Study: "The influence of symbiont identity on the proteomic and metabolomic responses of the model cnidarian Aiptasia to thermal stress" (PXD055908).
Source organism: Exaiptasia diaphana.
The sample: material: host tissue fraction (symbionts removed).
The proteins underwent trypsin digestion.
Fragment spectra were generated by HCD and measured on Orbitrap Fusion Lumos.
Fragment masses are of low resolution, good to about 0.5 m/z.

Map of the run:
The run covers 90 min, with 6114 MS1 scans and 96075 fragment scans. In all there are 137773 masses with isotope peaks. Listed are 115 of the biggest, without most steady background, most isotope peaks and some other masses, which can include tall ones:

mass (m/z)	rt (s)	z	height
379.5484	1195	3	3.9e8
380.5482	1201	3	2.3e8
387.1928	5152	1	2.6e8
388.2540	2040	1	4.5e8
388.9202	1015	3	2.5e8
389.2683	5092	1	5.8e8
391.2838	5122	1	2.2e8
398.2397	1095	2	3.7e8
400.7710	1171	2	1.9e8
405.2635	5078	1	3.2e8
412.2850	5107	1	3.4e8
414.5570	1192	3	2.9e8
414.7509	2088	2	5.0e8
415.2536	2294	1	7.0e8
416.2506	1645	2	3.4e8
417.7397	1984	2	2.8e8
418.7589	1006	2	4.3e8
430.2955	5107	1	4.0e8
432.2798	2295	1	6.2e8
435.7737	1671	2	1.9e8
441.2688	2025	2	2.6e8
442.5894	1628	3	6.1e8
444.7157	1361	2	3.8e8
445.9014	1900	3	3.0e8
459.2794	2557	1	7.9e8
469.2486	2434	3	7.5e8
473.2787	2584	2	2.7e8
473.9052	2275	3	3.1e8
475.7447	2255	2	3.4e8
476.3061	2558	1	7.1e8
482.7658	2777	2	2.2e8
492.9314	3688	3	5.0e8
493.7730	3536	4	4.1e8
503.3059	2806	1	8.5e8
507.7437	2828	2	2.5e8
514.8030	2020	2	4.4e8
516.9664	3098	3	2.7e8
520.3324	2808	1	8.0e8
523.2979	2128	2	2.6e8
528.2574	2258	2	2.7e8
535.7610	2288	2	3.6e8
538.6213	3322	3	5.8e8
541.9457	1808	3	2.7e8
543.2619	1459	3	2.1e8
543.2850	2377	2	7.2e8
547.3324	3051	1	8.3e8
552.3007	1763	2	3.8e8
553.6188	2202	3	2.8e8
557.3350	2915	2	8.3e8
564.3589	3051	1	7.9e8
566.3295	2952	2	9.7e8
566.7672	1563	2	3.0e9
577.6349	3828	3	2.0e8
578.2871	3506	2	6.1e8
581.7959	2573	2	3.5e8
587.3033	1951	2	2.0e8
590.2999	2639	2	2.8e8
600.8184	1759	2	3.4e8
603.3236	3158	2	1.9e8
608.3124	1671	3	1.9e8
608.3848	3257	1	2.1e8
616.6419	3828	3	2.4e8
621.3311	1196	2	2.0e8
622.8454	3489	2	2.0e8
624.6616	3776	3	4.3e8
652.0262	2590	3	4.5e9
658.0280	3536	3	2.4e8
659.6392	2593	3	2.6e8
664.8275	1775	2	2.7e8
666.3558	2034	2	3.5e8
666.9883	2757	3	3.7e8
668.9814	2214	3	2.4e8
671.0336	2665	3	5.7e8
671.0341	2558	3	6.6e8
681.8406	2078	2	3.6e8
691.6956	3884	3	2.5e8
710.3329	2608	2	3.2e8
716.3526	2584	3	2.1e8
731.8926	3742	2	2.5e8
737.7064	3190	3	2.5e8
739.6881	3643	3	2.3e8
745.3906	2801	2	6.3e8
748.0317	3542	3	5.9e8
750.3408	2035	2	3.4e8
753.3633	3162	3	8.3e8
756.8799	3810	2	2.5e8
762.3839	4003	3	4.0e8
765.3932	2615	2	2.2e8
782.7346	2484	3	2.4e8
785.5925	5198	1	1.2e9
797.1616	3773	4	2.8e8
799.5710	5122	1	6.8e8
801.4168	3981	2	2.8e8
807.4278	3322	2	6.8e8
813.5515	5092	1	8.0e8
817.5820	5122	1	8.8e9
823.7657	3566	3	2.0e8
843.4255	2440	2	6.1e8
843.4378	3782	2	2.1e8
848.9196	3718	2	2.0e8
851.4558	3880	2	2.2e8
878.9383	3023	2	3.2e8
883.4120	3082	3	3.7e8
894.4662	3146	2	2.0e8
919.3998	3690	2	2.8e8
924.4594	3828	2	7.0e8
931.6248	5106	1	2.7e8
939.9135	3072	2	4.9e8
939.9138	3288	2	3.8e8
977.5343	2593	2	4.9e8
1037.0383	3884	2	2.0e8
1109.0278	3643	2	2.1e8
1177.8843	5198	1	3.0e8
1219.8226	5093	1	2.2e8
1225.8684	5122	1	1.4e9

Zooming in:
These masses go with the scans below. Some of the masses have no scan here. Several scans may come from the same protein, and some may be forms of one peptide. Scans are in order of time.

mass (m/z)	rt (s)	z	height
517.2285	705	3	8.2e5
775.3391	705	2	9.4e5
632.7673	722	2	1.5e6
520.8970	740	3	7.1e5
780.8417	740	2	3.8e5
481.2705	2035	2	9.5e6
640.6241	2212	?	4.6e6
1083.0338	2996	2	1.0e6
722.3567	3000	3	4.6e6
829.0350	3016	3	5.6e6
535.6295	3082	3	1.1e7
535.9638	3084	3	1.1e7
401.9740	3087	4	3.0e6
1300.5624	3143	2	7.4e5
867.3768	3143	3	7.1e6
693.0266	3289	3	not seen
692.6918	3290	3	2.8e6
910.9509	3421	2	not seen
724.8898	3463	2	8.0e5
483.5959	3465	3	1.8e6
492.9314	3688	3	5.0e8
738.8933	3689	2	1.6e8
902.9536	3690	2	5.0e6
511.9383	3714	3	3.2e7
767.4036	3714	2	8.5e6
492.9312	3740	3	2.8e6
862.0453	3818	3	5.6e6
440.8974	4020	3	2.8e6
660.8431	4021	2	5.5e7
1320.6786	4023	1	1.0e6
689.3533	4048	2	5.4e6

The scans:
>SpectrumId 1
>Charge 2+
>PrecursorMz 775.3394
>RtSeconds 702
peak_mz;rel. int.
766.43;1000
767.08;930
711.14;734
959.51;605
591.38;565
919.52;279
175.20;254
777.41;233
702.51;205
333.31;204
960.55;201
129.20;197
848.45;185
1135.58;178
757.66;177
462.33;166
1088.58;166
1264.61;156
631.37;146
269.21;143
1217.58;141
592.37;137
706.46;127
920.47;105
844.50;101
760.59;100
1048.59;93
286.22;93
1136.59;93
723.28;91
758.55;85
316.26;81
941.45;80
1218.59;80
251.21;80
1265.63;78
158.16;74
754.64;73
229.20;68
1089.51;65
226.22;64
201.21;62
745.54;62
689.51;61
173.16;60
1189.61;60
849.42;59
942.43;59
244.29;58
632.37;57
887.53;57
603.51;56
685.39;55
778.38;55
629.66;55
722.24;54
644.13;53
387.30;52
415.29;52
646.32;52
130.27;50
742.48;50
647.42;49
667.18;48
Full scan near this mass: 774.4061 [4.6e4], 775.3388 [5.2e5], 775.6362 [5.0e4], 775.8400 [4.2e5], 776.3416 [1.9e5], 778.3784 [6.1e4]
Explained peaks: 175.20 (y1 +R), 333.31 (y3 +SA), 462.33 (y4 +E), 591.38 (y5 +E), 706.46 (y6 +D), 777.41 (y7 +A), 848.45 (y8 +A), 919.52 (y9 +A), 1048.59 (y10 +E), 1135.58 (y11 +S), 1264.61 (y12 +E), 711.14 (y13++ +R), 286.22 (b2 +ER), 415.29 (b3 +E), 631.37 (b5 +SE), 702.51 (b6 +A), 844.50 (b8 +AA), 959.51 (b9 +D), 1088.58 (b10 +E), 1217.58 (b11 +E), 158.16 (y1-NH3), 229.20 (y2-NH3), 316.26 (y3-NH3), 689.51 (y6-NH3), 269.21 (b2-NH3), 685.39 (b6-NH3), 941.45 (b9-H2O), 387.30 (a3), 603.51 (a5), 745.54 (a7), 1189.61 (a11), 766.43 (precursor-H2O++), 592.37 (y5 M+1), 632.37 (b5 M+1), 778.38 (y7 M+1), 849.42 (y8 M+1), 920.47 (y9 M+1), 960.55 (b9 M+1), 1089.51 (b10 M+1), 1136.59 (y11 M+1), 1218.59 (b11 M+1), 1265.63 (y12 M+1)
Ranked matches:
1. ERESEAAADEESAR (confidence 99%)

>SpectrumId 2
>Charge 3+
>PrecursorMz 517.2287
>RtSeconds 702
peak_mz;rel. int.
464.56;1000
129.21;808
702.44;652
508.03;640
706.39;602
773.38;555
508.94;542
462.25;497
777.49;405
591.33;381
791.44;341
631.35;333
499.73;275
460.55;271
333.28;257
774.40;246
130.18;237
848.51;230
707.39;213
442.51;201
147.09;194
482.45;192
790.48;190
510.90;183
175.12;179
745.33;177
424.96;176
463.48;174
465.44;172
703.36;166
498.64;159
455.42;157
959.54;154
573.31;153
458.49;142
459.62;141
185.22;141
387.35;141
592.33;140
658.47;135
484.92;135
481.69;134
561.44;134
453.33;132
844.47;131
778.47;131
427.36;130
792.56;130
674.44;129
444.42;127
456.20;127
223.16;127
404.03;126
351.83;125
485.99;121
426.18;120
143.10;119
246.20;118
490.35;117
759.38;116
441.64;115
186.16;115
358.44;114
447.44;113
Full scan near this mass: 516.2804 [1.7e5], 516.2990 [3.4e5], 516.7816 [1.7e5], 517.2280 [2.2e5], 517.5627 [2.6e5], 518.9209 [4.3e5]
Same neutral mass as scan 1, in a different charge state and at about the same time. The peaks in common include that scan's b9, y1, y3, y4, y5, y6, y7 and y8.
Explained peaks: 175.12 (y1 +R), 246.20 (y2 +A), 333.28 (y3 +S), 462.25 (y4 +E), 591.33 (y5 +E), 706.39 (y6 +D), 777.49 (y7 +A), 848.51 (y8 +A), 424.96 (y8++), 460.55 (y9++ +A), 631.35 (b5), 702.44 (b6 +A), 351.83 (b6++), 773.38 (b7 +A), 844.47 (b8 +A), 959.54 (b9 +D), 573.31 (y5-H2O), 674.44 (a6), 387.35 (b7++ or a3), 592.33 (y5 M+1), 703.36 (b6 M+1), 707.39 (y6 M+1), 774.40 (b7 M+1), 778.47 (y7 M+1)
Ranked matches:
1. ERESEAAADEESAR (confidence 99%)

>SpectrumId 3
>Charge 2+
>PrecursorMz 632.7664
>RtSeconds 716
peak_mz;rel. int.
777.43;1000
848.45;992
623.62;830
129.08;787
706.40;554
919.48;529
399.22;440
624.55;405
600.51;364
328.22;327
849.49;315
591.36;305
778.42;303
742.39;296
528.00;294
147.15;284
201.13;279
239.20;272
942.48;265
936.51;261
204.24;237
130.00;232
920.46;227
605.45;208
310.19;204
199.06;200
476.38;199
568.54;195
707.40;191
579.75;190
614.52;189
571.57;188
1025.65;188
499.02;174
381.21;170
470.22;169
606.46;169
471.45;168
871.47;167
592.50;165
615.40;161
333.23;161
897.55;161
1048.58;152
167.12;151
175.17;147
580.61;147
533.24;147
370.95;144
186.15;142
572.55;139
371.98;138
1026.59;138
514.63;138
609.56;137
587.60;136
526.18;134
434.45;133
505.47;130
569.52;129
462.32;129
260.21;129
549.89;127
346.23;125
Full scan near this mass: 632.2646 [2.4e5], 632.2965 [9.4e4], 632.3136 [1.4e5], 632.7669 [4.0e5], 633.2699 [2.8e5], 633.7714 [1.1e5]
Against scan 1, the neutral mass is about 285.15 Da lighter. The peaks in common include scan 1's y3, y4, y5, y6, y7, y8, y9 and y10. Moved by the same mass, divided by the ion's charge: that scan's b5 to 346.23 (b3 here), y13++ to 568.54 (y11++ here).
Explained peaks: 175.17 (y1 +R), 333.23 (y3 +SA), 462.32 (y4 +E), 591.36 (y5 +E), 706.40 (y6 +D), 777.43 (y7 +A), 848.45 (y8 +A), 919.48 (y9 +A), 1048.58 (y10 +E), 568.54 (y11++ +S), 346.23 (b3 +ESE), 199.06 (b2-H2O), 328.22 (b3-H2O), 399.22 (b4-H2O), 470.22 (b5-H2O), 623.62 (precursor-H2O++), 707.40 (y6 M+1), 778.42 (y7 M+1), 849.49 (y8 M+1), 920.46 (y9 M+1)
Ranked matches:
1. ESEAAADEESAR (confidence 99%)

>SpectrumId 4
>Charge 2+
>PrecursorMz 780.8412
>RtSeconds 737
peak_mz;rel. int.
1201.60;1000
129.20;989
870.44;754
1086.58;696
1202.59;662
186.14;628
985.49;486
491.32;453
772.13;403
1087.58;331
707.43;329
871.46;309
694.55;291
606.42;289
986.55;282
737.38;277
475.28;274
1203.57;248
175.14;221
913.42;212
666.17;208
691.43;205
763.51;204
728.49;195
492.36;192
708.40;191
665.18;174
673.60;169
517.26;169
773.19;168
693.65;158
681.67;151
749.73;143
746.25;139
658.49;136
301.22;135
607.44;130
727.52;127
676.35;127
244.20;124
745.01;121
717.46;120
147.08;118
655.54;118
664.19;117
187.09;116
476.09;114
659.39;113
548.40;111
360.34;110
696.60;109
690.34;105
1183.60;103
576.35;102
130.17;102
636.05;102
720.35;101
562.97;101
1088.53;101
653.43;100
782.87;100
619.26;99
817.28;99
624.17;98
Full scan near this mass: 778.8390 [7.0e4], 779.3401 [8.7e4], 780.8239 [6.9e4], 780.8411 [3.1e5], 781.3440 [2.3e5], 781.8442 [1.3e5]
Explained peaks: 491.32 (y5), 606.42 (y6 +D), 707.43 (y7 +T), 870.44 (y8 +Y), 985.49 (y9 +D), 1086.58 (y10 +T), 1201.60 (y11 +D), 737.38 (y14++ +SGK), 360.34 (b4), 475.28 (b5 +D), 576.35 (b6 +T), 691.43 (b7 +D), 658.49 (b13++), 690.34 (y7-NH3), 1183.60 (y11-H2O), 147.08 (a2), 548.40 (a6), 175.14 (y1 or b2), 772.13 (precursor-H2O++), 476.09 (b5 M+1), 492.36 (y5 M+1), 607.44 (y6 M+1), 708.40 (y7 M+1), 871.46 (y8 M+1), 986.55 (y9 M+1), 1087.58 (y10 M+1), 1202.59 (y11 M+1)
Ranked matches:
1. SSGKDTDYTDSASAR (confidence 99%)

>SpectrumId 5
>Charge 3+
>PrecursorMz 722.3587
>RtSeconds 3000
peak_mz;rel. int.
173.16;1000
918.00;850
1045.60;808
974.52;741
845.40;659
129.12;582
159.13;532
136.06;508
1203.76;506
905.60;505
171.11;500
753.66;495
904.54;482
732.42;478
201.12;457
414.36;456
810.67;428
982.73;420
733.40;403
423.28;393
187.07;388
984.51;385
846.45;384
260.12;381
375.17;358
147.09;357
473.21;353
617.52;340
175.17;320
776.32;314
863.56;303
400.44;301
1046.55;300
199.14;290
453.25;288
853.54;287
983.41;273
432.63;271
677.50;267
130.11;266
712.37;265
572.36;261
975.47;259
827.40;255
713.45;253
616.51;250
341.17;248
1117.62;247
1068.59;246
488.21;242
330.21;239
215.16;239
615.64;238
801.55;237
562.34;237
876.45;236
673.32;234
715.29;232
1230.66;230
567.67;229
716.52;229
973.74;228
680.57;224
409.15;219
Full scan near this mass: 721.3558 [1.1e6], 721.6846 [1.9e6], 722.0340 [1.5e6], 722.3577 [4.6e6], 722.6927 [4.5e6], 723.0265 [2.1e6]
Explained peaks: 147.09 (y1 +K), 260.12 (y2 +L), 375.17 (y3 +D), 488.21 (y4 +L), 617.52 (y5 +E), 732.42 (y6 +D), 845.40 (y7 +L), 974.52 (y8 +E), 1045.60 (y9 +A), 1203.76 (y11 +SA), 173.16 (b3++ +ESK), 677.50 (b6 +GQM[Oxidation]), 776.32 (b7 +V), 863.56 (b8 +S), 432.63 (b8++), 129.12 (y1-H2O), 715.29 (y6-NH3), 827.40 (y7-H2O), 199.14 (b2-H2O), 846.45 (y7 M+1), 975.47 (y8 M+1), 1046.55 (y9 M+1)
Ranked matches:
1. ESKGQM[Oxidation]VSVSAAELDELDLK (confidence 99%)

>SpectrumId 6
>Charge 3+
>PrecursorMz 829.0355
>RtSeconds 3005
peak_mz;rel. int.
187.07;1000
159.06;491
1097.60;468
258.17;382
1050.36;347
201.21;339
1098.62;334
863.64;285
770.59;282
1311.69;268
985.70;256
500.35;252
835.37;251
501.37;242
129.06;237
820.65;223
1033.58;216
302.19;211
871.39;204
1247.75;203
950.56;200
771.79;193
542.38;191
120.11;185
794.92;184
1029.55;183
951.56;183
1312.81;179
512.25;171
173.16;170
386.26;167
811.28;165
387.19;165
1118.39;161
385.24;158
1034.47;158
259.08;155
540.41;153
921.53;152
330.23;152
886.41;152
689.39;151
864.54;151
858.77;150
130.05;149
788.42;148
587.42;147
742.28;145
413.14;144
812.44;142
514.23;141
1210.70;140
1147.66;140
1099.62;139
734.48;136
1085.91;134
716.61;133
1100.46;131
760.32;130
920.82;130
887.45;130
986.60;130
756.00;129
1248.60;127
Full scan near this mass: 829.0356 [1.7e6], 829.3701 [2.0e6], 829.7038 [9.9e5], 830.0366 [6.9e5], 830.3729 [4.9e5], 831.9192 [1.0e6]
Explained peaks: 500.35 (y4), 587.42 (y5 +S), 734.48 (y6 +M[Oxidation]), 835.37 (y7 +T), 950.56 (y8 +D), 1097.60 (y9 +F), 1210.70 (y10 +I), 1311.69 (y11 +T), 770.59 (y13++ +VE), 863.64 (y15++ +GE), 920.82 (y16++ +D), 985.70 (y17++ +E), 1050.36 (y18++ +E), 187.07 (b2 +DA), 258.17 (b3 +A), 760.32 (b7), 385.24 (y3-H2O), 386.26 (y3-NH3), 742.28 (b7-H2O), 159.06 (a2), 120.11 (immonium F), 1098.62 (y9 M+1), 1312.81 (y11 M+1)
Ranked matches:
1. DAAEEEDGEVETIFDTM[Oxidation]SPQKK (confidence 99%)

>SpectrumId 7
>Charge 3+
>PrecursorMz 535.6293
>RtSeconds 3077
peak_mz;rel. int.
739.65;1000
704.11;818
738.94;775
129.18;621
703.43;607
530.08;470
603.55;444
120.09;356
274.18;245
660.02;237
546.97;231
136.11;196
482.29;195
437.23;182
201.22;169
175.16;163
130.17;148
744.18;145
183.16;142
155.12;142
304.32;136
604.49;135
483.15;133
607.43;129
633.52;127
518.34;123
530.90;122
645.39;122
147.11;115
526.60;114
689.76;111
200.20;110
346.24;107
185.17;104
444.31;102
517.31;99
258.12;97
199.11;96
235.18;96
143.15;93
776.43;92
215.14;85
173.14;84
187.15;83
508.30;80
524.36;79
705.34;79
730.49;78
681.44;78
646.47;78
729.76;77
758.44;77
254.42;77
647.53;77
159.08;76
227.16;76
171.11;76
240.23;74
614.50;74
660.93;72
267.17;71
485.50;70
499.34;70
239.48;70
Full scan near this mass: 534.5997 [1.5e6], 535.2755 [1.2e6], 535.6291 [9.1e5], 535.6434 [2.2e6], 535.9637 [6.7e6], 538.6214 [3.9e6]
Explained peaks: 175.16 (y1 +R), 607.43 (y4 +EFR), 304.32 (y4++), 482.29 (y8++), 546.97 (y9++ +E), 603.55 (y10++ +L), 660.02 (y11++ +I), 703.43 (y12++ +S), 738.94 (y13++ +A), 200.20 (b2 +KA), 776.43 (y6-NH3), 183.16 (b2-NH3), 681.44 (b7-H2O), 120.09 (immonium F)
Ranked matches:
1. KASILEGLADEFRR (confidence 99%)

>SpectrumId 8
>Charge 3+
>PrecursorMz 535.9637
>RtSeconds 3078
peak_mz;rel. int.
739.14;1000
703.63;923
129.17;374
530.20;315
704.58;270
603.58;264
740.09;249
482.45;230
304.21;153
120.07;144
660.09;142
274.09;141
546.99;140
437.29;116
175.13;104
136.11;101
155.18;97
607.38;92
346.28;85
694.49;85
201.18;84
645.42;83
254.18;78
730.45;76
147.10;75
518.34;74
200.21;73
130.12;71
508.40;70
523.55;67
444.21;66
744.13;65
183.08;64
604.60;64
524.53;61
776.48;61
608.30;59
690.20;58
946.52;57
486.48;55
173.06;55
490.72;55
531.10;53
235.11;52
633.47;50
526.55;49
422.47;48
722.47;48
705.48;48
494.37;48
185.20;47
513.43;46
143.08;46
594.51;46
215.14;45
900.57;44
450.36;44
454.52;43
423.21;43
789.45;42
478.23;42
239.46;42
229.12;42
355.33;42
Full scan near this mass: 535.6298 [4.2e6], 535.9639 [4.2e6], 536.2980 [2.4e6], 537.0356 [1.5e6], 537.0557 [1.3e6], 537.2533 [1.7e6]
Explained peaks: 175.13 (y1 +R), 478.23 (y3 +FR), 607.38 (y4 +E), 304.21 (y4++), 722.47 (y5 +D), 482.45 (y8++ +GLA), 546.99 (y9++ +E), 603.58 (y10++ +L), 660.09 (y11++ +I), 703.63 (y12++ +S), 739.14 (y13++ +A), 200.21 (b2 +KA), 513.43 (b5 +SIL), 694.49 (y12-H2O++), 183.08 (b2-NH3), 120.07 (immonium F)
Ranked matches:
1. KASILEGLADEFRR as its M+1 isotope (confidence 99%)

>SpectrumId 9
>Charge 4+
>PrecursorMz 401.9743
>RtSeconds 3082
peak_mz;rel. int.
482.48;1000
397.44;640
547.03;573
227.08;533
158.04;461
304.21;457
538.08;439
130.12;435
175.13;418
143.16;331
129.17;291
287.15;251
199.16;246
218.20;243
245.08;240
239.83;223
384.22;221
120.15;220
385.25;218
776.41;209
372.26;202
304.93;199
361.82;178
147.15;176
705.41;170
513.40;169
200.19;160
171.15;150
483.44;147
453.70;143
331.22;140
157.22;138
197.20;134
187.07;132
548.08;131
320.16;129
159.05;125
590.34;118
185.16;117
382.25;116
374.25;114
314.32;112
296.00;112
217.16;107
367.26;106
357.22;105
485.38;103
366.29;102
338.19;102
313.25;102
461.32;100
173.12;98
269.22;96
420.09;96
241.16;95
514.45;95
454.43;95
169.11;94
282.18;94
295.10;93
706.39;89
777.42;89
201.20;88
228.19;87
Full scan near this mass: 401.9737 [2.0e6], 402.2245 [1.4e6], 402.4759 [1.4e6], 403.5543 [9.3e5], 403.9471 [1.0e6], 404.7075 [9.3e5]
Same neutral mass as scan 7, in a different charge state and at about the same time. Shared peaks include scan 7's y1, y4++, y8++ and y9++.
Explained peaks: 175.13 (y1 +R), 331.22 (y2 +R), 304.21 (y4++ +EF), 453.70 (y7++ +LAD), 482.48 (y8++ +G), 547.03 (y9++ +E), 287.15 (b3 +KAS), 513.40 (b5 +IL), 382.25 (b4-H2O), 120.15 (immonium F)
Ranked matches:
1. KASILEGLADEFRR (confidence 99%)

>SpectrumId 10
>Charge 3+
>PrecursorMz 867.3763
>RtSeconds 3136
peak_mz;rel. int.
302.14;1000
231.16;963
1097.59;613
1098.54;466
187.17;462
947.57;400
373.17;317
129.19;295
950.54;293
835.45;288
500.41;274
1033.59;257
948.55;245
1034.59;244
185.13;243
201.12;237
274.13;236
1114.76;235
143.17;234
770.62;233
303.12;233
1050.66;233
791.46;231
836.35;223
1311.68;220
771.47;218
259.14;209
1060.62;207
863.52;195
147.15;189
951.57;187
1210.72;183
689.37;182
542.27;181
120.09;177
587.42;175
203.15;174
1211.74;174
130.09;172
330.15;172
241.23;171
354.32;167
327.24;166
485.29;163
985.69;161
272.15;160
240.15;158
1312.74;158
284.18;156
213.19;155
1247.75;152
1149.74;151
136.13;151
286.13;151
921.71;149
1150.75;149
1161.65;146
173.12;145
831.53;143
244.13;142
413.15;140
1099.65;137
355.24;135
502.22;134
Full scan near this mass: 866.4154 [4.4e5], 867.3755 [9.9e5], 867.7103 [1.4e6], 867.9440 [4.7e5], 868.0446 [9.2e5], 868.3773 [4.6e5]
Against scan 6, the neutral mass is about 115.02 Da heavier. The peaks in common include scan 6's y7, y8, y9, y10, y11, y13++, y15++ and y17++. Moved by the same mass: that scan's b2 to 302.14 (b3 here), b3 to 373.17 (b4 here).
Explained peaks: 147.15 (y1 +K), 500.41 (y4 +PQK), 587.42 (y5 +S), 835.45 (y7 +TM[Oxidation]), 950.54 (y8 +D), 1097.59 (y9 +F), 1210.72 (y10 +I), 1311.68 (y11 +T), 770.62 (y13++ +VE), 863.52 (y15++ +GE), 985.69 (y17++ +ED), 1114.76 (y19++ +EE), 231.16 (b2 +DD), 302.14 (b3 +A), 373.17 (b4 +A), 187.17 (b4++), 502.22 (b5 +E), 129.19 (y1-H2O), 213.19 (b2-H2O), 284.18 (b3-H2O), 203.15 (a2), 274.13 (a3), 120.09 (immonium F), 951.57 (y8 M+1), 1098.54 (y9 M+1), 1211.74 (y10 M+1), 1312.74 (y11 M+1)
Ranked matches:
1. DDAAEEEDGEVETIFDTM[Oxidation]SPQKK (confidence 99%)

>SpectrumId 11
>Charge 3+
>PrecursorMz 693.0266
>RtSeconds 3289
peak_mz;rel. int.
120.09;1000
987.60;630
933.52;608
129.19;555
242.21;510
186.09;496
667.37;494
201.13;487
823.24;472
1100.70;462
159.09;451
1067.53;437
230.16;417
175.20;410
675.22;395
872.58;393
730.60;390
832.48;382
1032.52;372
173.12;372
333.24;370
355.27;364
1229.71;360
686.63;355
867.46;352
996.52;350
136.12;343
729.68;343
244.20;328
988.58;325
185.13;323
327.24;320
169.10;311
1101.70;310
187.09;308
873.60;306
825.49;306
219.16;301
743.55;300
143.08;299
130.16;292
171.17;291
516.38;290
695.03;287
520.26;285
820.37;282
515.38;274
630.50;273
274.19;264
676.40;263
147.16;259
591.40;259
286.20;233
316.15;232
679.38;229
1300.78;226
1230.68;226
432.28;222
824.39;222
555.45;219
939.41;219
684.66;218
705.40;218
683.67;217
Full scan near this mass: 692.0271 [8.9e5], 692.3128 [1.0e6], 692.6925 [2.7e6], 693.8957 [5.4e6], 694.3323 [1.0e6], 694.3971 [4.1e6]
Explained peaks: 175.20 (y1 +R), 274.19 (y2 +V), 515.38 (y4 +LK), 630.50 (y5 +D), 743.55 (y6 +L), 872.58 (y7 +E), 987.60 (y8 +D), 1100.70 (y9 +L), 1229.71 (y10 +E), 1300.78 (y11 +A), 686.63 (y12++ +A), 520.26 (y14+++ +VS), 823.24 (y15++ +S), 186.09 (b2 +GQ), 333.24 (b3 +M[Oxidation]), 432.28 (b4 +V), 705.40 (b7 +SVS), 667.37 (b13++), 169.10 (b2-NH3), 316.15 (b3-NH3), 988.58 (y8 M+1), 1101.70 (y9 M+1), 1230.68 (y10 M+1)
Ranked matches:
1. GQM[Oxidation]VSVSAAELDELDLKVR as its M+1 isotope (confidence 99%)

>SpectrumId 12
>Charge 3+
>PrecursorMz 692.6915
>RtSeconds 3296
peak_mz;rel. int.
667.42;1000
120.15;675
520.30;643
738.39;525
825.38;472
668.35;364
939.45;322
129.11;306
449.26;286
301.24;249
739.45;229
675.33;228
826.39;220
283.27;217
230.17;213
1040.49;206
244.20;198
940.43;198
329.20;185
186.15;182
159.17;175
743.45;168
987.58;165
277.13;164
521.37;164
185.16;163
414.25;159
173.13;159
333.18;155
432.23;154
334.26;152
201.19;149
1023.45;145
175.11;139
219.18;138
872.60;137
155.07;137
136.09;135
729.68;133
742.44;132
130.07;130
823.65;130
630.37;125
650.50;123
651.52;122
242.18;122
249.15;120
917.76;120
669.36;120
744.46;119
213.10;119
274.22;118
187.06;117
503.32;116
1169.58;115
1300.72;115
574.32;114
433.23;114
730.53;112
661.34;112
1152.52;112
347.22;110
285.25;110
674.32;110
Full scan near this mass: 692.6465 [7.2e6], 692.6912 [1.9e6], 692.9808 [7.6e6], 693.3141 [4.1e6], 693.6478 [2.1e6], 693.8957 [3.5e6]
Explained peaks: 175.11 (y1 +R), 274.22 (y2 +V), 630.37 (y5 +DLK), 743.45 (y6 +L), 987.58 (y8 +DE), 1300.72 (y11 +AEL), 520.30 (y14+++ +VSA), 186.15 (b2 +GQ), 333.18 (b3 +M[Oxidation]), 432.23 (b4 +V), 667.42 (b13++), 414.25 (b4-H2O), 872.60 (y7 or y16++)
Ranked matches:
1. GQM[Oxidation]VSVSAAELDELDLKVR (confidence 90%)

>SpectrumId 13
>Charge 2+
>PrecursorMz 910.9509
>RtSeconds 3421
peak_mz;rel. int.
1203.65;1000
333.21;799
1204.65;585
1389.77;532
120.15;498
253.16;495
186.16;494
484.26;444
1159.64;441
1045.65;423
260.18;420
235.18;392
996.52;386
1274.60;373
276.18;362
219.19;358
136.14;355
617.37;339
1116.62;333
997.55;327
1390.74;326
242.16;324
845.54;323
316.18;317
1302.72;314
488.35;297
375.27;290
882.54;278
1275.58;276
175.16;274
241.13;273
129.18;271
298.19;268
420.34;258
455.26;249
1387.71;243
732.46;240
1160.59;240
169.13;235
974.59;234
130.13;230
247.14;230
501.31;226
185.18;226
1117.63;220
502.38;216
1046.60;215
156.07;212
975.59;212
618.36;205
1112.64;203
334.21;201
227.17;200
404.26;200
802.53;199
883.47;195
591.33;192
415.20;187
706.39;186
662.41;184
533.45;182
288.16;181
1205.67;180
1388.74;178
Compared with scan 12, this peptide measures about 255.17 Da lighter. Recurring here: that scan's b2 and b3. Shifted by that mass: scan 12's y5 to 375.27 (y3 here), y6 to 488.35 (y4 here), y8 to 732.46 (y6 here), y11 to 1045.65 (y9 here).
Explained peaks: 260.18 (y2 +LK), 375.27 (y3 +D), 488.35 (y4 +L), 617.37 (y5 +E), 732.46 (y6 +D), 845.54 (y7 +L), 974.59 (y8 +E), 1045.65 (y9 +A), 1116.62 (y10 +A), 1203.65 (y11 +S), 1302.72 (y12 +V), 1389.77 (y13 +S), 882.54 (y16++ +QM[Oxidation]V), 186.16 (b2 +GQ), 333.21 (b3 +M[Oxidation]), 618.36 (b6 +VSV), 129.18 (y1-H2O), 242.16 (y2-H2O), 169.13 (b2-NH3), 316.18 (b3-NH3), 415.20 (b4-NH3), 501.31 (b5-H2O), 404.26 (a4), 1046.60 (y9 M+1), 1117.63 (y10 M+1), 1390.74 (y13 M+1)
Ranked matches:
1. GQM[Oxidation]VSVSAAELDELDLK (confidence 99%)

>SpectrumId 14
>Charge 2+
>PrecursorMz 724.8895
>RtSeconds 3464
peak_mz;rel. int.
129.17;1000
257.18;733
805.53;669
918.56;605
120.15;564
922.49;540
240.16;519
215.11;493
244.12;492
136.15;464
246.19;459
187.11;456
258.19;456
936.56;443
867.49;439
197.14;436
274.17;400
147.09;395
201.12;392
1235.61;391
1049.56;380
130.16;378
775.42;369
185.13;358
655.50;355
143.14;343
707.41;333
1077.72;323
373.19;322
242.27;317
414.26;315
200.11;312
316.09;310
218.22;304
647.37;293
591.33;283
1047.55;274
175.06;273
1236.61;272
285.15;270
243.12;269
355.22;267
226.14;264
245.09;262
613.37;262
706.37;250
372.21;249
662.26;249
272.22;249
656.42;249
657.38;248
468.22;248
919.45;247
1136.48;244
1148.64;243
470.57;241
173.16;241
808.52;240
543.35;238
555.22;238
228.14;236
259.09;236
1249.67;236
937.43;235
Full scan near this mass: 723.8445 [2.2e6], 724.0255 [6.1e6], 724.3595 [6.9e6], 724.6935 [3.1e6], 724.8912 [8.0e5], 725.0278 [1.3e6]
Explained peaks: 175.06 (y1 +R), 936.56 (y8), 1049.56 (y9 +L), 1249.67 (y11 +SI), 200.11 (b2 +KA), 372.21 (a4), 120.15 (immonium F), 937.43 (y8 M+1)
Ranked matches:
1. KASILEGLADEFR (confidence 90%)

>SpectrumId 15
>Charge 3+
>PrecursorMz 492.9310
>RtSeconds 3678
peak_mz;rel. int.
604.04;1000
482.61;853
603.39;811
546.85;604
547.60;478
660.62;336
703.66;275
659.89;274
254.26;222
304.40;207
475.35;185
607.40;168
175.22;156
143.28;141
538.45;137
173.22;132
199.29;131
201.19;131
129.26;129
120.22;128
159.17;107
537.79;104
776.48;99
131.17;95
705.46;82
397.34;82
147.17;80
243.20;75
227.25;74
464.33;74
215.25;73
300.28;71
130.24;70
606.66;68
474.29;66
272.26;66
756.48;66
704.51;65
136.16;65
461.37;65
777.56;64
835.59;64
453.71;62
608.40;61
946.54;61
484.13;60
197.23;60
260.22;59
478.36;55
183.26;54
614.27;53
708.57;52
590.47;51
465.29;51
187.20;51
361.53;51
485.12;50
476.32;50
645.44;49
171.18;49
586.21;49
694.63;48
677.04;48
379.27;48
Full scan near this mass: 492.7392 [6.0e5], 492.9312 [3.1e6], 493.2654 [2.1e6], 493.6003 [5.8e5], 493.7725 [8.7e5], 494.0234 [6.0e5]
Relative to scan 7, this peptide measures about 128.09 Da lighter. Recurring here: scan 7's y1, y4, y4++, y8++, y9++, y10++, y11++ and y12++.
Explained peaks: 175.22 (y1 +R), 478.36 (y3 +FR), 607.40 (y4 +E), 304.40 (y4++), 397.34 (y6++ +AD), 482.61 (y8++ +GL), 546.85 (y9++ +E), 603.39 (y10++ +L), 659.89 (y11++ +I), 703.66 (y12++ +S), 159.17 (b2 +AS), 272.26 (b3 +I), 461.37 (y3-NH3), 590.47 (y4-NH3), 705.46 (y5-NH3), 776.48 (y6-NH3), 254.26 (b3-H2O), 131.17 (a2), 120.22 (immonium F), 608.40 (y4 M+1), 777.56 (y6-NH3 M+1)
Ranked matches:
1. ASILEGLADEFRR (confidence 99%)

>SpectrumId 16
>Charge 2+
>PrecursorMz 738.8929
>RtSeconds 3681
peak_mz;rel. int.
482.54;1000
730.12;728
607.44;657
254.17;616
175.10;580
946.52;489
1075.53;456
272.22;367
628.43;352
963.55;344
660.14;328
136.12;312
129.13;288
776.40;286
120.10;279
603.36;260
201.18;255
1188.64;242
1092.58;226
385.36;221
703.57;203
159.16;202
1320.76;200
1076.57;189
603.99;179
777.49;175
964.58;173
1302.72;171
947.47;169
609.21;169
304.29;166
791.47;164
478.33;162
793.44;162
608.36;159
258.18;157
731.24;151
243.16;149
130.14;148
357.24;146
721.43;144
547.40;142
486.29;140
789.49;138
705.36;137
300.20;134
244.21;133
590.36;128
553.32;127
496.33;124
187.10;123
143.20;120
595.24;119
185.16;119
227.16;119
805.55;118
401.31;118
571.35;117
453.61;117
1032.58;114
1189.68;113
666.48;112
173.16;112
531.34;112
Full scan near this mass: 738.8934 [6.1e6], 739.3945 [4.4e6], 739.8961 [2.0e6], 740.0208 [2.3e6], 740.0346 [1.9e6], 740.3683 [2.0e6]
Same neutral mass as scan 15, in a different charge state and at about the same time. Recurring here: scan 15's b3, y1, y3, y4, y8++, y10++, y11++ and y12++.
Explained peaks: 175.10 (y1 +R), 478.33 (y3 +FR), 607.44 (y4 +E), 793.44 (y6 +AD), 963.55 (y8 +GL), 482.54 (y8++), 1092.58 (y9 +E), 603.36 (y10++ +L), 660.14 (y11++ +I), 703.57 (y12++ +S), 159.16 (b2 +AS), 272.22 (b3 +I), 385.36 (b4 +L), 571.35 (b6 +EG), 1302.72 (b12), 590.36 (y4-NH3), 705.36 (y5-NH3), 776.40 (y6-NH3), 946.52 (y8-NH3), 1075.53 (y9-NH3), 1188.64 (y10-NH3), 254.17 (b3-H2O), 496.33 (b5-H2O), 553.32 (b6-H2O), 666.48 (b7-H2O), 357.24 (a4), 486.29 (a5), 730.12 (precursor-H2O++), 120.10 (immonium F), 608.36 (y4 M+1), 777.49 (y6-NH3 M+1), 947.47 (y8-NH3 M+1), 964.58 (y8 M+1), 1076.57 (y9-NH3 M+1), 1189.68 (y10-NH3 M+1)
Ranked matches:
1. ASILEGLADEFRR (confidence 99%)

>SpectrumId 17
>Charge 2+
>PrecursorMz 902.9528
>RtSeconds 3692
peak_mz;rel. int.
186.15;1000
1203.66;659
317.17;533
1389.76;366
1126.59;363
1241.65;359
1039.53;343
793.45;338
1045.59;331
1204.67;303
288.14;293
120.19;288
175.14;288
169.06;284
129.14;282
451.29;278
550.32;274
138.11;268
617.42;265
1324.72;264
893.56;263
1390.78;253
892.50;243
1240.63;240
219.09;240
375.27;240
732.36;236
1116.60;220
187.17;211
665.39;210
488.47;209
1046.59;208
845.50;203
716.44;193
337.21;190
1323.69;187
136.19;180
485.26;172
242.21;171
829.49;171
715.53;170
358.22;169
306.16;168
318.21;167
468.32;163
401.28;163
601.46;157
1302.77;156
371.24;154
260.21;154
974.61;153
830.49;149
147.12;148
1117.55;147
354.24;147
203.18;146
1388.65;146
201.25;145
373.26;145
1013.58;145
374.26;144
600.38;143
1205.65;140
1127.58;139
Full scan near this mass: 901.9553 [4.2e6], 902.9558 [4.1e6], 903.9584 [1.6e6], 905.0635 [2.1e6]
Compared with scan 13, the neutral mass is about 16.00 Da lighter. Recurring here: scan 13's y6, y7, y8, y9, y10, y11, y12 and y13. Shifted by that mass: that scan's b3 to 317.17.
Explained peaks: 147.12 (y1 +K), 260.21 (y2 +L), 375.27 (y3 +D), 488.47 (y4 +L), 617.42 (y5 +E), 732.36 (y6 +D), 845.50 (y7 +L), 974.61 (y8 +E), 1045.59 (y9 +A), 1116.60 (y10 +A), 1203.66 (y11 +S), 1302.77 (y12 +V), 1389.76 (y13 +S), 186.15 (b2 +GQ), 317.17 (b3 +M), 129.14 (y1-H2O), 242.21 (y2-H2O), 358.22 (y3-NH3), 600.38 (y5-NH3), 169.06 (b2-NH3), 485.26 (b5-H2O), 1046.59 (y9 M+1), 1117.55 (y10 M+1), 1204.67 (y11 M+1), 1390.78 (y13 M+1)
Ranked matches:
1. GQMVSVSAAELDELDLK (confidence 99%)

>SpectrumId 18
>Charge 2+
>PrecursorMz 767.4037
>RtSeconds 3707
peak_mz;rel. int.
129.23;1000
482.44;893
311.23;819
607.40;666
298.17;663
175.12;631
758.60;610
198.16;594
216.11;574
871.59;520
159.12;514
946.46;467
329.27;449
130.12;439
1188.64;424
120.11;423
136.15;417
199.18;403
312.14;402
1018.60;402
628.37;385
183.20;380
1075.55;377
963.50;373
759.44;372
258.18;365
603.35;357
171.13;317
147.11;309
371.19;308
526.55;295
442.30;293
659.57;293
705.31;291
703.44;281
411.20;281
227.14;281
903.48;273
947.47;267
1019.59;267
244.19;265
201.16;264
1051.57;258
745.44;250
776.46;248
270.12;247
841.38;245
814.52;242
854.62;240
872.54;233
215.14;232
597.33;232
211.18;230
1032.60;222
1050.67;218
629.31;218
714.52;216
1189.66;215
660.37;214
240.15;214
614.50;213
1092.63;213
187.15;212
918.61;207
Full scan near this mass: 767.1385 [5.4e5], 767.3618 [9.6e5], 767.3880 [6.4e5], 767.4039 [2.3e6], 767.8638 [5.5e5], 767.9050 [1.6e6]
Compared with scan 16, the neutral mass is about 57.02 Da heavier. Recurring here: that scan's y1, y4, y8, y8++, y9, y10++ and y12++. Moved by the same mass: scan 16's b2 to 216.11, b3 to 329.27, b4 to 442.30, b6 to 628.37.
Explained peaks: 175.12 (y1 +R), 607.40 (y4 +EFR), 963.50 (y8), 482.44 (y8++), 1092.63 (y9 +E), 603.35 (y10++ +L), 703.44 (y12++ +SI), 129.23 (b1 +[Carbamidomethyl]-A), 216.11 (b2 +S), 329.27 (b3 +I), 442.30 (b4 +L), 628.37 (b6 +EG), 705.31 (y5-NH3), 776.46 (y6-NH3), 198.16 (b2-H2O), 311.23 (b3-H2O), 758.60 (precursor-H2O++), 120.11 (immonium F)
Ranked matches:
1. [Carbamidomethyl]-ASILEGLADEFRR (confidence 90%)

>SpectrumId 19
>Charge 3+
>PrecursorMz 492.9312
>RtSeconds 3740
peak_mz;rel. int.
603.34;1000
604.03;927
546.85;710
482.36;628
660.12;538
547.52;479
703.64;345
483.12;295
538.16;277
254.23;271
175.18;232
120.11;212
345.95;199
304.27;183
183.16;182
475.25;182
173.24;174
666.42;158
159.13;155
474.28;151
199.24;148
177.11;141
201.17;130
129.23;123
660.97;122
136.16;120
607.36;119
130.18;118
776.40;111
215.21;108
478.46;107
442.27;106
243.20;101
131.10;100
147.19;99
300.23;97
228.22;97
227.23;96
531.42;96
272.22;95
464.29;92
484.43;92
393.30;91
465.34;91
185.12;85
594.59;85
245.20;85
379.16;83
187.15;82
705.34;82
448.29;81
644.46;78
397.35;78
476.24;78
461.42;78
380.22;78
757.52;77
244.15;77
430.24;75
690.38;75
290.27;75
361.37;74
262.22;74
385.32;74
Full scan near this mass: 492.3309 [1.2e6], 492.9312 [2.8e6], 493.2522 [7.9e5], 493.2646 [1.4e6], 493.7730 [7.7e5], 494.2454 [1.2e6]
The same neutral mass as scan 16, at another charge. Recurring here: scan 16's b4, y1, y3, y4, y8++, y10++, y11++ and y12++.
Explained peaks: 175.18 (y1 +R), 478.46 (y3 +FR), 607.36 (y4 +E), 304.27 (y4++), 397.35 (y6++ +AD), 482.36 (y8++ +GL), 546.85 (y9++ +E), 603.34 (y10++ +L), 660.12 (y11++ +I), 703.64 (y12++ +S), 159.13 (b2 +AS), 272.22 (b3 +I), 385.32 (b4 +L), 705.34 (y5-NH3), 254.23 (b3-H2O), 120.11 (immonium F)
Ranked matches:
1. ASILEGLADEFRR (confidence 99%)

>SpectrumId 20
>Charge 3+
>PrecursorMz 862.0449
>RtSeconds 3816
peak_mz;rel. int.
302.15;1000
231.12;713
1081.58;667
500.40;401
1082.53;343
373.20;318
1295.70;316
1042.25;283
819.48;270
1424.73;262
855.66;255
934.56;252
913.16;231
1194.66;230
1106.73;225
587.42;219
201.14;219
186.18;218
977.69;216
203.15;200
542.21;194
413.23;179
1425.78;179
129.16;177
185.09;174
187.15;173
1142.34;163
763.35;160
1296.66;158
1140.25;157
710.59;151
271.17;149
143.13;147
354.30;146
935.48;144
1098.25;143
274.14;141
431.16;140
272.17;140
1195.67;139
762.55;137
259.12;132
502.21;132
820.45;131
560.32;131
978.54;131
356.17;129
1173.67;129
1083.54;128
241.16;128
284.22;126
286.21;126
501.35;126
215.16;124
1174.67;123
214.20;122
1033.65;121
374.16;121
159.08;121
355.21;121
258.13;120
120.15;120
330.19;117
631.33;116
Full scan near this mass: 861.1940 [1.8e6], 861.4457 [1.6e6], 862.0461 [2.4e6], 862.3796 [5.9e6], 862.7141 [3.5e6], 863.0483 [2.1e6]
Relative to scan 10, this peptide measures about 15.99 Da lighter. The peaks in common include that scan's b2, b3, b4, b5, y4 and y5. Moved by the same mass: scan 10's y7 to 819.48, y8 to 934.56, y9 to 1081.58, y10 to 1194.66, y11 to 1295.70.
Explained peaks: 500.40 (y4), 587.42 (y5 +S), 819.48 (y7 +TM), 934.56 (y8 +D), 1081.58 (y9 +F), 1194.66 (y10 +I), 1295.70 (y11 +T), 1424.73 (y12 +E), 762.55 (y13++ +V), 855.66 (y15++ +GE), 913.16 (y16++ +D), 977.69 (y17++ +E), 1042.25 (y18++ +E), 1106.73 (y19++ +E), 1142.34 (y20++ +A), 231.12 (b2 +DD), 302.15 (b3 +A), 373.20 (b4 +A), 502.21 (b5 +E), 631.33 (b6 +E), 129.16 (y1-H2O), 284.22 (b3-H2O), 203.15 (a2), 274.14 (a3), 120.15 (immonium F), 501.35 (y4 M+1), 820.45 (y7 M+1), 935.48 (y8 M+1), 1082.53 (y9 M+1), 1195.67 (y10 M+1), 1296.66 (y11 M+1), 1425.78 (y12 M+1)
Ranked matches:
1. DDAAEEEDGEVETIFDTMSPQKK (confidence 99%)

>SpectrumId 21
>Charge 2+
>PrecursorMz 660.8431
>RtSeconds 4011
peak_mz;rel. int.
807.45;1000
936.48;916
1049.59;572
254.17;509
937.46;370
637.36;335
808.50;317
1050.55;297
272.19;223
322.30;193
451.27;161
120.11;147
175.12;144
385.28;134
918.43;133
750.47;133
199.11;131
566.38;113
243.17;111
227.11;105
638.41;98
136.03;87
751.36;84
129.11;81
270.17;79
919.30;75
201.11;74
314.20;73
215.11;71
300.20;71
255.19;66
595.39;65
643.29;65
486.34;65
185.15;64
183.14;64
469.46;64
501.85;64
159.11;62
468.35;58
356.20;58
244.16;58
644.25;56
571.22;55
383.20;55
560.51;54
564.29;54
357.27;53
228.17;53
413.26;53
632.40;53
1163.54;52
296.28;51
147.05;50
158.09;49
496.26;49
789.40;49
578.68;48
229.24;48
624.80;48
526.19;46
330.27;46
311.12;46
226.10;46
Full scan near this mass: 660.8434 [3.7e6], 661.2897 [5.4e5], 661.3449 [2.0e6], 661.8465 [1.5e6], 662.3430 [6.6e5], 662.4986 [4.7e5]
Compared with scan 14, this peptide measures about 128.09 Da lighter. Recurring here: scan 14's y1, y8 and y9.
Explained peaks: 175.12 (y1 +R), 322.30 (y2 +F), 451.27 (y3 +E), 566.38 (y4 +D), 637.36 (y5 +A), 750.47 (y6 +L), 807.45 (y7 +G), 936.48 (y8 +E), 1049.59 (y9 +L), 159.11 (b2 +AS), 272.19 (b3 +I), 385.28 (b4 +L), 571.22 (b6 +EG), 158.09 (y1-NH3), 789.40 (y7-H2O), 918.43 (y8-H2O), 254.17 (b3-H2O), 496.26 (b5-H2O), 486.34 (a5), 120.11 (immonium F), 638.41 (y5 M+1), 751.36 (y6 M+1), 808.50 (y7 M+1), 919.30 (y8-H2O M+1), 937.46 (y8 M+1), 1050.55 (y9 M+1)
Ranked matches:
1. ASILEGLADEFR (confidence 99%)

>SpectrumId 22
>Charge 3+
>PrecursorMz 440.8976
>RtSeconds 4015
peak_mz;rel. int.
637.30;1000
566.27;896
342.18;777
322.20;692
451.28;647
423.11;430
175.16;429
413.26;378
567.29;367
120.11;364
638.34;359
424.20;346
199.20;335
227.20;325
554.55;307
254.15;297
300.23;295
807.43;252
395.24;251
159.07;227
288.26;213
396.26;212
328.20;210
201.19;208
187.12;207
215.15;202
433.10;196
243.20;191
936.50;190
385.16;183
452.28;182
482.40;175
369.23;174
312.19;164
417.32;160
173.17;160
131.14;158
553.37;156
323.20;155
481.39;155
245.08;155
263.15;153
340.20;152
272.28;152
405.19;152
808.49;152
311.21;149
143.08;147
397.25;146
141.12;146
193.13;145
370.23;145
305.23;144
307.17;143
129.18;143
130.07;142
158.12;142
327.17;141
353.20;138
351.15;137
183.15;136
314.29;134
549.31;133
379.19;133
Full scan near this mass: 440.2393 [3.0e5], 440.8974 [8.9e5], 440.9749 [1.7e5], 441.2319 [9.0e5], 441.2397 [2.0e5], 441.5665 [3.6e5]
Same neutral mass as scan 21, at another charge and at about the same time. The peaks in common include that scan's b4, y1, y2, y3, y4, y5, y7 and y8.
Explained peaks: 175.16 (y1 +R), 322.20 (y2 +F), 451.28 (y3 +E), 566.27 (y4 +D), 637.30 (y5 +A), 807.43 (y7 +GL), 936.50 (y8 +E), 159.07 (b2 +AS), 272.28 (b3 +I), 385.16 (b4 +L), 158.12 (y1-NH3), 141.12 (b2-H2O), 254.15 (b3-H2O), 369.23 (b8-H2O++), 131.14 (a2), 120.11 (immonium F), 452.28 (y3 M+1), 567.29 (y4 M+1), 638.34 (y5 M+1), 808.49 (y7 M+1)
Ranked matches:
1. ASILEGLADEFR (confidence 99%)

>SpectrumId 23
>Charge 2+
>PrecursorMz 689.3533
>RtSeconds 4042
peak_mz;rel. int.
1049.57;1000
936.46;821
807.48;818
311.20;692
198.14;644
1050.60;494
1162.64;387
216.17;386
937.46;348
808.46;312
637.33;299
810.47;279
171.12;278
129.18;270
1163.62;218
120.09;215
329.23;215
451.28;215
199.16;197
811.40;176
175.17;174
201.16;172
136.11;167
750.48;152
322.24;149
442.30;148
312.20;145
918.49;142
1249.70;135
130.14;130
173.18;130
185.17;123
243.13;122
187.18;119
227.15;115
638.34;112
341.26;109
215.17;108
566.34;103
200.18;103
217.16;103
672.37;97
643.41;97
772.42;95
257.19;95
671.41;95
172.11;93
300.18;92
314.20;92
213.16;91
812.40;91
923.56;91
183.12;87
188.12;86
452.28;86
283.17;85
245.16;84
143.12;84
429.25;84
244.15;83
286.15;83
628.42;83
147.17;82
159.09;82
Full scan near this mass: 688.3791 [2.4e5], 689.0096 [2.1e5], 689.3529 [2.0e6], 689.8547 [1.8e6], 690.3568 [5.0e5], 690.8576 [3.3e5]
Relative to scan 21, the neutral mass is about 57.02 Da heavier. The peaks in common include scan 21's y2, y3, y4, y5, y6, y7, y8 and y9. Shifted by that mass: that scan's b2 to 216.17, b3 to 329.23, b4 to 442.30, b6 to 628.42.
Explained peaks: 175.17 (y1 +R), 322.24 (y2 +F), 451.28 (y3 +E), 566.34 (y4 +D), 637.33 (y5 +A), 750.48 (y6 +L), 807.48 (y7 +G), 936.46 (y8 +E), 1049.57 (y9 +L), 1162.64 (y10 +I), 1249.70 (y11 +S), 129.18 (b1 +[Carbamidomethyl]-A), 216.17 (b2 +S), 329.23 (b3 +I), 442.30 (b4 +L), 628.42 (b6 +EG), 918.49 (y8-H2O), 198.14 (b2-H2O), 311.20 (b3-H2O), 120.09 (immonium F), 452.28 (y3 M+1), 638.34 (y5 M+1), 808.46 (y7 M+1), 937.46 (y8 M+1), 1050.60 (y9 M+1), 1163.62 (y10 M+1)
Ranked matches:
1. [Carbamidomethyl]-ASILEGLADEFR (confidence 85%)

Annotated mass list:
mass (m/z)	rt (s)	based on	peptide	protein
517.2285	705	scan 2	ERESEAAADEESAR	Uncharacterized protein (A0A913YR76)
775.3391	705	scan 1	ERESEAAADEESAR	Uncharacterized protein (A0A913YR76)
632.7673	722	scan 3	ESEAAADEESAR	Uncharacterized protein (A0A913YR76)
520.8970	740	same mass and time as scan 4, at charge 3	SSGKDTDYTDSASAR	Uncharacterized protein (A0A913YR76)
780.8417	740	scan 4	SSGKDTDYTDSASAR	Uncharacterized protein (A0A913YR76)
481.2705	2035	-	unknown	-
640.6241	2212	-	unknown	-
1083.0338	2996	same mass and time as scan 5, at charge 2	ESKGQM[Oxidation]VSVSAAELDELDLK	Uncharacterized protein (A0A913YR76)
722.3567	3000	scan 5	ESKGQM[Oxidation]VSVSAAELDELDLK	Uncharacterized protein (A0A913YR76)
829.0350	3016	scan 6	DAAEEEDGEVETIFDTM[Oxidation]SPQKK	Uncharacterized protein (A0A913YR76)
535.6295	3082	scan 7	KASILEGLADEFRR	Uncharacterized protein (A0A913YR76)
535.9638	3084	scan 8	KASILEGLADEFRR as its M+1 isotope	Uncharacterized protein (A0A913YR76)
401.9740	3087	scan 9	KASILEGLADEFRR	Uncharacterized protein (A0A913YR76)
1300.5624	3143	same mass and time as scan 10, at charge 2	DDAAEEEDGEVETIFDTM[Oxidation]SPQKK	Uncharacterized protein (A0A913YR76)
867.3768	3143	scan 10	DDAAEEEDGEVETIFDTM[Oxidation]SPQKK	Uncharacterized protein (A0A913YR76)
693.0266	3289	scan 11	GQM[Oxidation]VSVSAAELDELDLKVR as its M+1 isotope	Uncharacterized protein (A0A913YR76)
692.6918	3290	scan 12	GQM[Oxidation]VSVSAAELDELDLKVR	Uncharacterized protein (A0A913YR76)
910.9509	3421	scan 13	GQM[Oxidation]VSVSAAELDELDLK	Uncharacterized protein (A0A913YR76)
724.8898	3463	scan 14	KASILEGLADEFR	Uncharacterized protein (A0A913YR76)
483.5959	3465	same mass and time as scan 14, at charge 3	KASILEGLADEFR	Uncharacterized protein (A0A913YR76)
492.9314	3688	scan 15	ASILEGLADEFRR	Uncharacterized protein (A0A913YR76)
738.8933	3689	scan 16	ASILEGLADEFRR	Uncharacterized protein (A0A913YR76)
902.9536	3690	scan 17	GQMVSVSAAELDELDLK	Uncharacterized protein (A0A913YR76)
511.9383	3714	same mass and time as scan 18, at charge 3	[Carbamidomethyl]-ASILEGLADEFRR	Uncharacterized protein (A0A913YR76)
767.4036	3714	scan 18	[Carbamidomethyl]-ASILEGLADEFRR	Uncharacterized protein (A0A913YR76)
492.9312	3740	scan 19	ASILEGLADEFRR	Uncharacterized protein (A0A913YR76)
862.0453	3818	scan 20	DDAAEEEDGEVETIFDTMSPQKK	Uncharacterized protein (A0A913YR76)
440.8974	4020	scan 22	ASILEGLADEFR	Uncharacterized protein (A0A913YR76)
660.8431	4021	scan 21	ASILEGLADEFR	Uncharacterized protein (A0A913YR76)
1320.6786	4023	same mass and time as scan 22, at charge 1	ASILEGLADEFR	Uncharacterized protein (A0A913YR76)
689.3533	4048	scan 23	[Carbamidomethyl]-ASILEGLADEFR	Uncharacterized protein (A0A913YR76)

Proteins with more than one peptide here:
- Scans 1, 2, 3, 4, 5, 6, 7, 8, 9, 10, 11, 12, 13, 14, 15, 16, 17, 18, 19, 20, 21, 22 and 23: 12 peptides of Uncharacterized protein (A0A913YR76). These scans cover residues 50-63, 79-93, 184-219 and 225-246 of its 447 residues.